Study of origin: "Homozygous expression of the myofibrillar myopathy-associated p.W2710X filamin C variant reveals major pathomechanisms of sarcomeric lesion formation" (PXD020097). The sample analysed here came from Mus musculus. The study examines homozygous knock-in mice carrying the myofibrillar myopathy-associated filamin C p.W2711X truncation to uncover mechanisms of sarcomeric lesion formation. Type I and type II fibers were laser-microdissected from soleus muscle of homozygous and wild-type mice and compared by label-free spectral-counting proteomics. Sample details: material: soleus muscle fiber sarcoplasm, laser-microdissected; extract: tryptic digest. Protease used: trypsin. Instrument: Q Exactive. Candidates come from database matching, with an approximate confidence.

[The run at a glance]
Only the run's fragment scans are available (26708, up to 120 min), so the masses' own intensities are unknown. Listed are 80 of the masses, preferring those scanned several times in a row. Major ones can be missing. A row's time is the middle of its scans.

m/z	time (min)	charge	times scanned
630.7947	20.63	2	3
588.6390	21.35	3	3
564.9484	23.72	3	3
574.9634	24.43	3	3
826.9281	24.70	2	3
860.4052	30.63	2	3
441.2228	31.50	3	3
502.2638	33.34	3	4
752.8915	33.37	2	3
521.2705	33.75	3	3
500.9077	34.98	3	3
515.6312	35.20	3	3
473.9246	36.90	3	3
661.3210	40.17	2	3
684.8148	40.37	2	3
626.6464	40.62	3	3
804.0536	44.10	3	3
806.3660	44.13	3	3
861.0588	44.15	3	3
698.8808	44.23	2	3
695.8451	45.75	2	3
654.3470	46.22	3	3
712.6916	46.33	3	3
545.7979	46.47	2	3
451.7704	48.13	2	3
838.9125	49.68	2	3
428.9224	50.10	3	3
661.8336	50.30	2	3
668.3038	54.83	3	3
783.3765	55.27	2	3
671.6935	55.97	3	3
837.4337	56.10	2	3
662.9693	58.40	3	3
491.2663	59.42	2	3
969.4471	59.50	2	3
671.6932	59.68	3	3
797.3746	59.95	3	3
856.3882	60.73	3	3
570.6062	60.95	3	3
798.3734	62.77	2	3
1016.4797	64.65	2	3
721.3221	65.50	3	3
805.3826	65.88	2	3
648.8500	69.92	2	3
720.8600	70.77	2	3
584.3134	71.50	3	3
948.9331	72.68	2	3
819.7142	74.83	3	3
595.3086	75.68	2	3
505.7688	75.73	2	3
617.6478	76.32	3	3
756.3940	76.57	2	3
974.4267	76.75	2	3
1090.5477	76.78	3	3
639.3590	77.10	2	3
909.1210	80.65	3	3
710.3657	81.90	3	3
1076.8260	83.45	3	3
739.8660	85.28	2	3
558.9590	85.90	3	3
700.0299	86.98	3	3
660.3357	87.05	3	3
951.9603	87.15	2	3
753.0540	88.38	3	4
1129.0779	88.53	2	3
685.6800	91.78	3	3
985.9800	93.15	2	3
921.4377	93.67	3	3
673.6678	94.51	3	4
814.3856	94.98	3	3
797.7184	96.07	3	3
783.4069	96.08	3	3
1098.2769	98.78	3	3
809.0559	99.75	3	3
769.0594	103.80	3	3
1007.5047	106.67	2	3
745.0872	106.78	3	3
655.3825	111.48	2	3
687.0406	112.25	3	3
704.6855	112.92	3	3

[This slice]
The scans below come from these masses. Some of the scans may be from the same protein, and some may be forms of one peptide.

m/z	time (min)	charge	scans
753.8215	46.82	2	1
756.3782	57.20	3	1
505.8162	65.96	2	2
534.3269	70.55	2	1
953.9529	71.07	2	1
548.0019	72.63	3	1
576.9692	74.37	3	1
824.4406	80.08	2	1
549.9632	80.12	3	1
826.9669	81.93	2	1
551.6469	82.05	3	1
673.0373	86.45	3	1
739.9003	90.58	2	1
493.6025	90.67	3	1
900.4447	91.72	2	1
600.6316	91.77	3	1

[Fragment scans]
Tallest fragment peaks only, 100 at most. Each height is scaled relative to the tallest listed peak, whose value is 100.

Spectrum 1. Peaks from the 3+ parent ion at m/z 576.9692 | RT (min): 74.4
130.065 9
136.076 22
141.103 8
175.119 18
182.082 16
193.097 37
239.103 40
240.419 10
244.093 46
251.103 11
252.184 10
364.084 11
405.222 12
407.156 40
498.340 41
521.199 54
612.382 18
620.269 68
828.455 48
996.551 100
Candidate sequences: {"[Carbamidomethyl]-ADYNVLPASENPLLR": "75%"}
Source protein: Nebulin (Neb, A0A571BF58), if the peptide is right
Peak labels: 175.119 y_1+ +R, 498.340 y_4+ +PLL, 612.382 y_5+ +N, 828.455 y_7+ +SE, 996.551 y_9+ +PA, 244.093 b_2+ +[Carbamidomethyl]-AD, 407.156 b_3+ +Y, 521.199 b_4+ +N, 620.269 b_5+ +V, 136.076 immonium Y

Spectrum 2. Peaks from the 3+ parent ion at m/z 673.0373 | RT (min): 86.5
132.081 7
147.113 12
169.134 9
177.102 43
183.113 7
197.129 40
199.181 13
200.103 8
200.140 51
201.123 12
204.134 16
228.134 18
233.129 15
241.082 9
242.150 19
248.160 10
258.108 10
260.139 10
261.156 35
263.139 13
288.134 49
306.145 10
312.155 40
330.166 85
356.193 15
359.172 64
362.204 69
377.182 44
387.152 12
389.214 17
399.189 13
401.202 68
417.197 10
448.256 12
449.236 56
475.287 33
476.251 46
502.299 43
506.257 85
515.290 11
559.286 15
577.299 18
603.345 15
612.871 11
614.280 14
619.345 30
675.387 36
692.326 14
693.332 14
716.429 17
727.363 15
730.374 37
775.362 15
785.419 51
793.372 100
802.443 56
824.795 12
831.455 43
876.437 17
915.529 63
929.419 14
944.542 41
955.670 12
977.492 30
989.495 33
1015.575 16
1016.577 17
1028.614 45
Candidate sequences: {"[Carbamidomethyl]-FTAVTDTPVLLQAQLNTK": "75%"}
Source protein: Nebulin (Neb, A0A571BF58), if the peptide is right
Peak labels: 147.113 y_1+ +K, 248.160 y_2+ +T, 362.204 y_3+ +N, 475.287 y_4+ +L, 603.345 y_5+ +Q, 802.443 y_7+ +QA, 915.529 y_8+ +L, 1028.614 y_9+ +L, 612.871 y_11++ +PV, 306.145 b_2+ +[Carbamidomethyl]-FT, 377.182 b_3+ +A, 476.251 b_4+ +V, 577.299 b_5+ +T, 692.326 b_6+ +D, 793.372 b_7+ +T, 989.495 b_9+ +PV, 785.419 y_7-NH3+, 288.134 b_2-H2O+, 359.172 b_3-H2O+, 559.286 b_5-H2O+, 775.362 b_7-H2O+, 177.102 a_1+, 448.256 a_4+, 169.134 PV-CO internal, 183.113 VT-H2O internal, 197.129 PV internal, 200.103 QA internal, 200.140 LN-CO internal, 201.123 VT internal, 228.134 LN internal, 242.150 LQ internal, 356.193 QLN internal, 417.197 VTDT internal

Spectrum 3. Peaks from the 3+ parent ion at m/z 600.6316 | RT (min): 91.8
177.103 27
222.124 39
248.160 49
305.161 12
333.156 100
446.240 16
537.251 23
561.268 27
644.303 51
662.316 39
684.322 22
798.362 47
Candidate sequences: {"[Carbamidomethyl]-FQLDTVLQNFSSDTK": "75%"}
Source protein: Nebulin (Neb, A0A571BF58), if the peptide is right
Peak labels: 248.160 y_2+ +TK, 537.251 y_5+ +SSD, 684.322 y_6+ +F, 798.362 y_7+ +N, 333.156 b_2+ +[Carbamidomethyl]-FQ, 446.240 b_3+ +L, 561.268 b_4+ +D, 662.316 b_5+ +T, 644.303 b_5-H2O+, 177.103 a_1+, 305.161 a_2+

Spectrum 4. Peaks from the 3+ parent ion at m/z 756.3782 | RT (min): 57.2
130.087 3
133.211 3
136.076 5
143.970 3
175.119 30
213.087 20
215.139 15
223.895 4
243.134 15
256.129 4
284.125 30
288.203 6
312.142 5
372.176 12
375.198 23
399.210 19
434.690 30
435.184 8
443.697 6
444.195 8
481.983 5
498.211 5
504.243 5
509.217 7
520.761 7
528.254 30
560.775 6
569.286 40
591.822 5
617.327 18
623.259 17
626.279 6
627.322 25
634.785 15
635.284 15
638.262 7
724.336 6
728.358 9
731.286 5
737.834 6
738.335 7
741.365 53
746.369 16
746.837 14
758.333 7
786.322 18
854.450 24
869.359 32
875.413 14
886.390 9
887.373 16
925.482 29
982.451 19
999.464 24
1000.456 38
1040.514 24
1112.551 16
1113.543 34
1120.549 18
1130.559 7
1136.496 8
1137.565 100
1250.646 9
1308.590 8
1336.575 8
Candidate sequences: {"QPYHNYTLLPDALNVEHSR": "99%"}
Source protein: Nebulin (Neb, A0A571BF58)
Peak labels: 175.119 y_1+ +R, 399.210 y_3+ +HS, 528.254 y_4+ +E, 627.322 y_5+ +V, 741.365 y_6+ +N, 854.450 y_7+ +L, 925.482 y_8+ +A, 1040.514 y_9+ +D, 520.761 y_9++, 1137.565 y_10+ +P, 569.286 y_10++, 1250.646 y_11+ +L, 1130.559 b_9+, 724.336 y_6-NH3+, 1120.549 y_10-NH3+, 560.775 y_10-NH3++, 509.217 b_4-NH3+, 623.259 b_5-NH3+, 786.322 b_6-NH3+, 886.390 b_7-H2O+, 887.373 b_7-NH3+, 443.697 b_7-H2O++, 999.464 b_8-H2O+, 1000.456 b_8-NH3+, 1112.551 b_9-H2O+, 1113.543 b_9-NH3+, 213.087 PD internal, 215.139 TL internal, 284.125 PDA internal, 136.076 immonium Y

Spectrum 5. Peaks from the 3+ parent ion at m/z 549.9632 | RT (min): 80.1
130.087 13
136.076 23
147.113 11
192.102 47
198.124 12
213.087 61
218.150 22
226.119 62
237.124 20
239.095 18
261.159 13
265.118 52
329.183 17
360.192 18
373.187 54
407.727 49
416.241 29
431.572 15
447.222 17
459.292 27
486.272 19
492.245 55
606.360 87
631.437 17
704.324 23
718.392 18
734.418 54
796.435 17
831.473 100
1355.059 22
Candidate sequences: {"YTLNPDLPQFLQAK": "99%"}
Source protein: Nebulin (Neb, A0A571BF58)
Peak labels: 147.113 y_1+ +K, 218.150 y_2+ +A, 459.292 y_4+ +LQ, 606.360 y_5+ +F, 734.418 y_6+ +Q, 831.473 y_7+ +P, 416.241 y_7++, 265.118 b_2+ +YT, 492.245 b_4+ +LN, 704.324 b_6+ +PD, 130.087 y_1-NH3+, 329.183 y_3-NH3+, 407.727 y_7-NH3++, 360.192 b_3-H2O+, 237.124 a_2+, 198.124 PQ-CO internal, 213.087 PD internal, 226.119 PQ internal, 261.159 FL internal, 373.187 PQF internal, 486.272 LPQF internal, 136.076 immonium Y

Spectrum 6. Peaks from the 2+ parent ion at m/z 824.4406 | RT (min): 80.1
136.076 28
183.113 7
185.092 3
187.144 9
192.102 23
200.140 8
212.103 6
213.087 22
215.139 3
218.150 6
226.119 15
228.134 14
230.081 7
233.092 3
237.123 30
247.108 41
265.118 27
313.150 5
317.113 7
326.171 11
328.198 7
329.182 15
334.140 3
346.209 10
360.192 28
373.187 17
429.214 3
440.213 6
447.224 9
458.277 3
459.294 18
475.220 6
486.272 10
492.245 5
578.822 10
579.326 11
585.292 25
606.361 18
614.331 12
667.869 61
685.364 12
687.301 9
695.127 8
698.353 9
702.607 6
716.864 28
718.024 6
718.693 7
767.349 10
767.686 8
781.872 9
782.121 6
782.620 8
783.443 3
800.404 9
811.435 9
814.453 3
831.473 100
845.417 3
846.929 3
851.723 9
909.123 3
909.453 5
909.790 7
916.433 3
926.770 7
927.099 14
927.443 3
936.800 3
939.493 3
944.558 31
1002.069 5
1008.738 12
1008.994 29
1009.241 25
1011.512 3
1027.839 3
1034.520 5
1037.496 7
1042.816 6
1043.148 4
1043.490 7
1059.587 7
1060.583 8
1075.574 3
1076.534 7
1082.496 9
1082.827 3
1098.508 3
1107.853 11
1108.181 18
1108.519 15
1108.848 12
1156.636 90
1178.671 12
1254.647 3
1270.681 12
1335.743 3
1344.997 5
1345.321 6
The same neutral mass as scan 5, in a different charge state and at about the same time. Recurring here: scan 5's b_2+, b_4+, y_2+, y_4+, y_5+ and y_7+.
Candidate sequences: {"YTLNPDLPQFLQAK": "99%"}
Source protein: Nebulin (Neb, A0A571BF58)
Peak labels: 218.150 y_2+ +AK, 346.209 y_3+ +Q, 459.294 y_4+ +L, 606.361 y_5+ +F, 831.473 y_7+ +PQ, 944.558 y_8+ +L, 1059.587 y_9+ +D, 1156.636 y_10+ +P, 578.822 y_10++, 1270.681 y_11+ +N, 265.118 b_2+ +YT, 492.245 b_4+ +LN, 200.140 y_2-H2O+, 328.198 y_3-H2O+, 329.182 y_3-NH3+, 814.453 y_7-NH3+, 247.108 b_2-H2O+, 360.192 b_3-H2O+, 475.220 b_4-NH3+, 687.301 b_6-NH3+, 237.123 a_2+, 185.092 PD-CO internal, 187.144 TL-CO internal, 212.103 NP internal, 213.087 PD internal, 215.139 TL internal, 226.119 PQ internal, 228.134 LN internal, 326.171 PDL internal, 373.187 PQF internal, 440.213 LNPD internal, 486.272 LPQF internal, 614.331 PQFLQ internal, 685.364 PQFLQA internal, 698.353 PDLPQF internal, 136.076 immonium Y, 579.326 y_10++ isotope, 1060.583 y_9+ isotope

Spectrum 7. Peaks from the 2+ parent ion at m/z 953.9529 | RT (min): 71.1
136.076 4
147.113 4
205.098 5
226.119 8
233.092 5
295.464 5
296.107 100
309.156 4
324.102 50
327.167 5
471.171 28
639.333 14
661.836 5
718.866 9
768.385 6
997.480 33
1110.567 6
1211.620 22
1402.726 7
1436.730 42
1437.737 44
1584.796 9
Candidate sequences: {"C[Carbamidomethyl]YFPQTITQEYESIK": "99%"}
Source protein: Nebulin (Neb, A0A571BF58)
Peak labels: 147.113 y_1+ +K, 639.333 y_5+, 768.385 y_6+ +E, 997.480 y_8+ +TQ, 1110.567 y_9+ +I, 1211.620 y_10+ +T, 1436.730 y_12+ +PQ, 718.866 y_12++, 324.102 b_2+ +C[Carbamidomethyl]Y, 471.171 b_3+ +F, 661.836 y_11-NH3++, 296.107 a_2+, 226.119 PQ internal, 309.156 PQT-H2O internal, 327.167 PQT internal, 136.076 immonium Y, 1437.737 y_12+ isotope

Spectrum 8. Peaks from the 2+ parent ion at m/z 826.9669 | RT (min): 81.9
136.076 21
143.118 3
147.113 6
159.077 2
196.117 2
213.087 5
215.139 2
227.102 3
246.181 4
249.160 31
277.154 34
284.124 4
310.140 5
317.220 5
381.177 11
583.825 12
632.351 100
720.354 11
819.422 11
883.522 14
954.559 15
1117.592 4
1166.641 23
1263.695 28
Candidate sequences: {"YLLPPDAPELVQAVK": "99%"}
Source protein: Nebulin (Neb, A0A571BF58)
Peak labels: 147.113 y_1+ +K, 246.181 y_2+ +V, 317.220 y_3+ +A, 883.522 y_8+, 954.559 y_9+ +A, 1166.641 y_11+ +PD, 583.825 y_11++, 1263.695 y_12+ +P, 632.351 y_12++, 277.154 b_2+ +YL, 249.160 a_2+, 213.087 PD internal, 227.102 PE internal, 284.124 PDA internal, 310.140 PPD internal, 381.177 PPDA internal, 136.076 immonium Y

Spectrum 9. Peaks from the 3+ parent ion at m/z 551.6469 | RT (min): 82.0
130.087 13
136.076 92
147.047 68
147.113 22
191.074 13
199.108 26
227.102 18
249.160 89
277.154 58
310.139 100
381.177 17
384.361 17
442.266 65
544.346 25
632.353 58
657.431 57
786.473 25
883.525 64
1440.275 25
The same neutral mass as scan 8, in a different charge state and at about the same time. Recurring here: scan 8's b_2+, y_1+, y_8+ and y_12++.
Candidate sequences: {"YLLPPDAPELVQAVK": "99%"}
Source protein: Nebulin (Neb, A0A571BF58)
Peak labels: 147.113 y_1+ +K, 544.346 y_5+, 657.431 y_6+ +L, 786.473 y_7+ +E, 883.525 y_8+ +P, 442.266 y_8++, 632.353 y_12++, 277.154 b_2+ +YL, 130.087 y_1-NH3+, 249.160 a_2+, 199.108 PE-CO internal, 227.102 PE internal, 310.139 PPD internal, 381.177 PPDA internal, 136.076 immonium Y

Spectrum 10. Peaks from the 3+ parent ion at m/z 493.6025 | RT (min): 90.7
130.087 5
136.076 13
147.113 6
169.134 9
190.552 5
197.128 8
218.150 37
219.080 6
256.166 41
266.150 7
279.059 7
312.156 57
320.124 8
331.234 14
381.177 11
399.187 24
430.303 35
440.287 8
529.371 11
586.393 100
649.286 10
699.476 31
Candidate sequences: {"YSSPVDMLGVVLAK": "95%", "FSSPVDM[Oxidation]LGVVLAK": "5%"}
Different peptides fit this precursor.
Source protein: Nebulin (Neb, A0A571BF58)
Peak labels (best match): 147.113 y_1+ +K, 218.150 y_2+ +A, 331.234 y_3+ +L, 430.303 y_4+ +V, 529.371 y_5+ +V, 586.393 y_6+ +G, 699.476 y_7+ +L, 649.286 b_6+, 130.087 y_1-NH3+, 320.124 b_3-H2O+, 169.134 PV-CO internal, 197.128 PV internal, 256.166 GVV internal, 312.156 PVD internal, 399.187 SPVD internal, 136.076 immonium Y

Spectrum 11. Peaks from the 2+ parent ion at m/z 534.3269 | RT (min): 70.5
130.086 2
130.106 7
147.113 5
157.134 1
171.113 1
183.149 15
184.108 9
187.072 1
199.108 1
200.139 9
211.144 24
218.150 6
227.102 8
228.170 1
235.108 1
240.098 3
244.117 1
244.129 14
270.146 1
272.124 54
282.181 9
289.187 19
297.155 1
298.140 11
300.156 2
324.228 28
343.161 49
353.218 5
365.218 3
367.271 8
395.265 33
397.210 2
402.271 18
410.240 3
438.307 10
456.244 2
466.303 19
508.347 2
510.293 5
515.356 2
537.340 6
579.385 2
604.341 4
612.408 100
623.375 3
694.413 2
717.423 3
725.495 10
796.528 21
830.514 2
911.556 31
Candidate sequences: {"[Carbamidomethyl]-VDAIPLLAAK": "85%"}
Source protein: Nebulin (Neb, A0A571BF58)
Peak labels: 147.113 y_1+ +K, 218.150 y_2+ +A, 289.187 y_3+ +A, 402.271 y_4+ +L, 515.356 y_5+ +L, 612.408 y_6+ +P, 725.495 y_7+ +I, 796.528 y_8+ +A, 911.556 y_9+ +D, 272.124 b_2+ +[Carbamidomethyl]-VD, 343.161 b_3+ +A, 456.244 b_4+ +I, 130.086 y_1-NH3+, 200.139 y_2-H2O+, 244.129 a_2+, 183.149 IP-CO internal, 187.072 DA internal, 211.144 IP internal, 282.181 AIP internal, 300.156 DAI internal, 324.228 IPL internal, 395.265 AIPL internal, 397.210 DAIP internal, 466.303 PLLAA internal

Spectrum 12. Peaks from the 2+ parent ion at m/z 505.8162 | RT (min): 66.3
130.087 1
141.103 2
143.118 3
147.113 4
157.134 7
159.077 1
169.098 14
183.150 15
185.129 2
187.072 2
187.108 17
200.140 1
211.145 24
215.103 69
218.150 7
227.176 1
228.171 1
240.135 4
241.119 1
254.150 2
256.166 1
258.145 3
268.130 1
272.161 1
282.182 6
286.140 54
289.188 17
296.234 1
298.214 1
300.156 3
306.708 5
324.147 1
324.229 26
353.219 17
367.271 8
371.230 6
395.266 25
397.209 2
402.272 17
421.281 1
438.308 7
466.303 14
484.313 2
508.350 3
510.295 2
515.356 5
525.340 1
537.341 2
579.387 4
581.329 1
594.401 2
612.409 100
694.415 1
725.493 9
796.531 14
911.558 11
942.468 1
Against scan 11, the neutral mass is about 57.02 Da lighter. Recurring here: scan 11's y_2+, y_3+, y_4+, y_5+, y_6+, y_7+, y_8+ and y_9+. Shifted by that mass: scan 11's b_2+ to 215.103, b_3+ to 286.140.
Candidate sequences: {"VDAIPLLAAK": "99%"}
Source protein: Nebulin (Neb, A0A571BF58)
Peak labels: 147.113 y_1+ +K, 218.150 y_2+ +A, 289.188 y_3+ +A, 402.272 y_4+ +L, 515.356 y_5+ +L, 612.409 y_6+ +P, 306.708 y_6++, 725.493 y_7+ +I, 796.531 y_8+ +A, 911.558 y_9+ +D, 215.103 b_2+ +VD, 286.140 b_3+ +A, 130.087 y_1-NH3+, 200.140 y_2-H2O+, 272.161 y_3-NH3+, 268.130 b_3-H2O+, 187.108 a_2+, 258.145 a_3+, 157.134 AI-CO internal, 159.077 DA-CO internal, 183.150 IP-CO internal, 185.129 AI internal, 187.072 DA internal, 211.145 IP internal, 227.176 LL internal, 256.166 LAA internal, 282.182 AIP internal, 298.214 LLA internal, 300.156 DAI internal, 324.229 IPL internal, 395.266 AIPL internal, 397.209 DAIP internal, 466.303 PLLAA internal

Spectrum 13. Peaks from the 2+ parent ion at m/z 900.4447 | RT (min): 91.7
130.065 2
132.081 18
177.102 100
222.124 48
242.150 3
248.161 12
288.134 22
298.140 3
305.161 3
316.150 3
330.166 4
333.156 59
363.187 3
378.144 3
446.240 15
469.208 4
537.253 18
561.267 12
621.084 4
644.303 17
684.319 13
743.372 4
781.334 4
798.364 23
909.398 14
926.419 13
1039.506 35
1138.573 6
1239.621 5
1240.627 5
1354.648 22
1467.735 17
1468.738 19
Candidate sequences: {"[Carbamidomethyl]-FQLDTVLQNFSSDTK": "70%"}
Source protein: Nebulin (Neb, A0A571BF58), if the peptide is right
Peak labels: 248.161 y_2+ +TK, 363.187 y_3+ +D, 537.253 y_5+ +SS, 684.319 y_6+ +F, 798.364 y_7+ +N, 926.419 y_8+ +Q, 1039.506 y_9+ +L, 1138.573 y_10+ +V, 1239.621 y_11+ +T, 1354.648 y_12+ +D, 1467.735 y_13+ +L, 333.156 b_2+ +[Carbamidomethyl]-FQ, 446.240 b_3+ +L, 561.267 b_4+ +D, 781.334 y_7-NH3+, 909.398 y_8-NH3+, 644.303 b_5-H2O+, 743.372 b_6-H2O+, 177.102 a_1+, 305.161 a_2+, 242.150 QL internal, 298.140 DTV-H2O internal, 316.150 DTV internal, 330.166 LDT internal, 1240.627 y_11+ isotope, 1468.738 y_13+ isotope

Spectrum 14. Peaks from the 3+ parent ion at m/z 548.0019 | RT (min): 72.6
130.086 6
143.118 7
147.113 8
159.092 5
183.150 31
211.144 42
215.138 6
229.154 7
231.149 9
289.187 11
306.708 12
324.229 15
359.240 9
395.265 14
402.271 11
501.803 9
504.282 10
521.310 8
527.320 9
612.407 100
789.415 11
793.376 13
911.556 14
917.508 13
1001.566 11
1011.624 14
Compared with scan 11, the neutral mass is about 574.34 Da heavier. Recurring here: scan 11's y_1+, y_3+, y_4+, y_6+ and y_9+. Shifted by that mass: that scan's b_3+ to 917.508 (b_8+ here).
Candidate sequences: {"KFDIKVDAIPLLAAK": "99%"}
Source protein: Nebulin (Neb, A0A571BF58)
Peak labels: 147.113 y_1+ +K, 289.187 y_3+ +AA, 402.271 y_4+ +L, 612.407 y_6+ +PL, 306.708 y_6++, 911.556 y_9+ +DAI, 504.282 b_4+, 917.508 b_8+, 130.086 y_1-NH3+, 183.150 IP-CO internal, 211.144 IP internal, 324.229 IPL internal, 395.265 AIPL internal

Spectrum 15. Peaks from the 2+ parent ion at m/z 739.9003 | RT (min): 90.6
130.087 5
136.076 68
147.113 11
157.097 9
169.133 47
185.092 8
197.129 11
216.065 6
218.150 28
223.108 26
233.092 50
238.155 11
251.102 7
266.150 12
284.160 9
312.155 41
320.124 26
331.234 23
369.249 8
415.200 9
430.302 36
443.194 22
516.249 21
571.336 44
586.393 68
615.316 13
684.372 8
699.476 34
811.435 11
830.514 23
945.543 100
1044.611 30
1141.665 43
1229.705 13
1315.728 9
Same neutral mass as scan 10, in a different charge state and at about the same time. Recurring here: scan 10's y_1+, y_2+, y_3+, y_4+, y_6+ and y_7+.
Candidate sequences: {"YSSPVDMLGVVLAK": "99%"}
Source protein: Nebulin (Neb, A0A571BF58)
Peak labels: 147.113 y_1+ +K, 218.150 y_2+ +A, 331.234 y_3+ +L, 430.302 y_4+ +V, 586.393 y_6+ +GV, 699.476 y_7+ +L, 830.514 y_8+ +M, 945.543 y_9+ +D, 1044.611 y_10+ +V, 1141.665 y_11+ +P, 571.336 y_11++, 1315.728 y_13+ +SS, 251.102 b_2+ +YS, 130.087 y_1-NH3+, 233.092 b_2-H2O+, 320.124 b_3-H2O+, 516.249 b_5-H2O+, 223.108 a_2+, 157.097 GV internal, 169.133 PV-CO internal, 185.092 SP internal, 197.129 PV internal, 266.150 SPV-H2O internal, 284.160 SPV internal, 312.155 PVD internal, 369.249 LGVV internal, 443.194 PVDM internal, 136.076 immonium Y

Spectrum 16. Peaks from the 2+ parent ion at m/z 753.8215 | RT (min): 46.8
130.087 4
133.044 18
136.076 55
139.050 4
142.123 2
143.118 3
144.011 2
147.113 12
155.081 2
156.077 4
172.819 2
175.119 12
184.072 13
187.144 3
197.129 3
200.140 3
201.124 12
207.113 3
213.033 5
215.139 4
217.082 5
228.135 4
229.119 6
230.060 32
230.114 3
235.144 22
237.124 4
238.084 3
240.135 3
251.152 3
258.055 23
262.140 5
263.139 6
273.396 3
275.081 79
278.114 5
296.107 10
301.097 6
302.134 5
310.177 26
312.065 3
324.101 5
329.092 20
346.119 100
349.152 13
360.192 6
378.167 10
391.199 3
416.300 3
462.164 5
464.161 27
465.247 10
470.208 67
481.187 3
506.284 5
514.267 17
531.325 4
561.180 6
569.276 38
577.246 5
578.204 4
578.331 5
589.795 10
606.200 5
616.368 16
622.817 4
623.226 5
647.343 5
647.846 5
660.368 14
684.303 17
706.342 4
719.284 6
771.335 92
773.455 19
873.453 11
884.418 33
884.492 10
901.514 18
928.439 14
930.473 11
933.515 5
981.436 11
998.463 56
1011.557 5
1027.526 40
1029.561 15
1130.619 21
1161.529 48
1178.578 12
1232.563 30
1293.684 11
Candidate sequences: {"C[Carbamidomethyl]NAYNISDVC[Carbamidomethyl]YK": "99%"}
Source protein: Nebulin (Neb, A0A571BF58)
Peak labels: 147.113 y_1+ +K, 310.177 y_2+ +Y, 470.208 y_3+ +C[Carbamidomethyl], 569.276 y_4+ +V, 684.303 y_5+ +D, 771.335 y_6+ +S, 884.418 y_7+ +I, 998.463 y_8+ +N, 1161.529 y_9+ +Y, 1232.563 y_10+ +A, 275.081 b_2+ +C[Carbamidomethyl]N, 346.119 b_3+ +A, 623.226 b_5+ +YN, 130.087 y_1-NH3+, 981.436 y_8-NH3+, 258.055 b_2-NH3+, 329.092 b_3-NH3+, 606.200 b_5-NH3+, 719.284 b_6-NH3+, 133.044 a_1+, 200.140 NI-CO internal, 201.124 IS internal, 228.135 NI internal, 278.114 YN internal, 296.107 C[Carbamidomethyl]Y-CO internal, 302.134 SDV internal, 324.101 C[Carbamidomethyl]Y internal, 349.152 NAY internal, 391.199 YNI internal, 462.164 SDVC[Carbamidomethyl] internal, 136.076 immonium Y

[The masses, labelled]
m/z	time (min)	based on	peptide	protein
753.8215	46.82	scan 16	C[Carbamidomethyl]NAYNISDVC[Carbamidomethyl]YK	Neb
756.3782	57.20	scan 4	QPYHNYTLLPDALNVEHSR	Neb
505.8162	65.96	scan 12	VDAIPLLAAK	Neb
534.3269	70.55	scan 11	[Carbamidomethyl]-VDAIPLLAAK	Neb
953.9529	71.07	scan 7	C[Carbamidomethyl]YFPQTITQEYESIK	Neb
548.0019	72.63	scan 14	KFDIKVDAIPLLAAK	Neb
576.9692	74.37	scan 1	[Carbamidomethyl]-ADYNVLPASENPLLR (uncertain)	Neb, if the peptide is right
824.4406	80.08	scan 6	YTLNPDLPQFLQAK	Neb
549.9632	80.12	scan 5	YTLNPDLPQFLQAK	Neb
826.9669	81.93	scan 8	YLLPPDAPELVQAVK	Neb
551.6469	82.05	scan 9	YLLPPDAPELVQAVK	Neb
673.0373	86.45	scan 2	[Carbamidomethyl]-FTAVTDTPVLLQAQLNTK (uncertain)	Neb, if the peptide is right
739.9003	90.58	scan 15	YSSPVDMLGVVLAK	Neb
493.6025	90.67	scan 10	YSSPVDMLGVVLAK	Neb
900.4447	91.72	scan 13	[Carbamidomethyl]-FQLDTVLQNFSSDTK (uncertain)	Neb, if the peptide is right
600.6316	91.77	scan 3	[Carbamidomethyl]-FQLDTVLQNFSSDTK (uncertain)	Neb, if the peptide is right

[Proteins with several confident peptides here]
- Scans 4, 5, 6, 7, 8, 9, 10, 11, 12, 14, 15 and 16: 8 peptides of Nebulin (Neb, A0A571BF58). These scans cover residues 178-192, 567-581, 711-725, 1267-1292, 1646-1664 and 2595-2608 of its 7523 residues. Scans 1, 2, 3 and 13 may belong here too.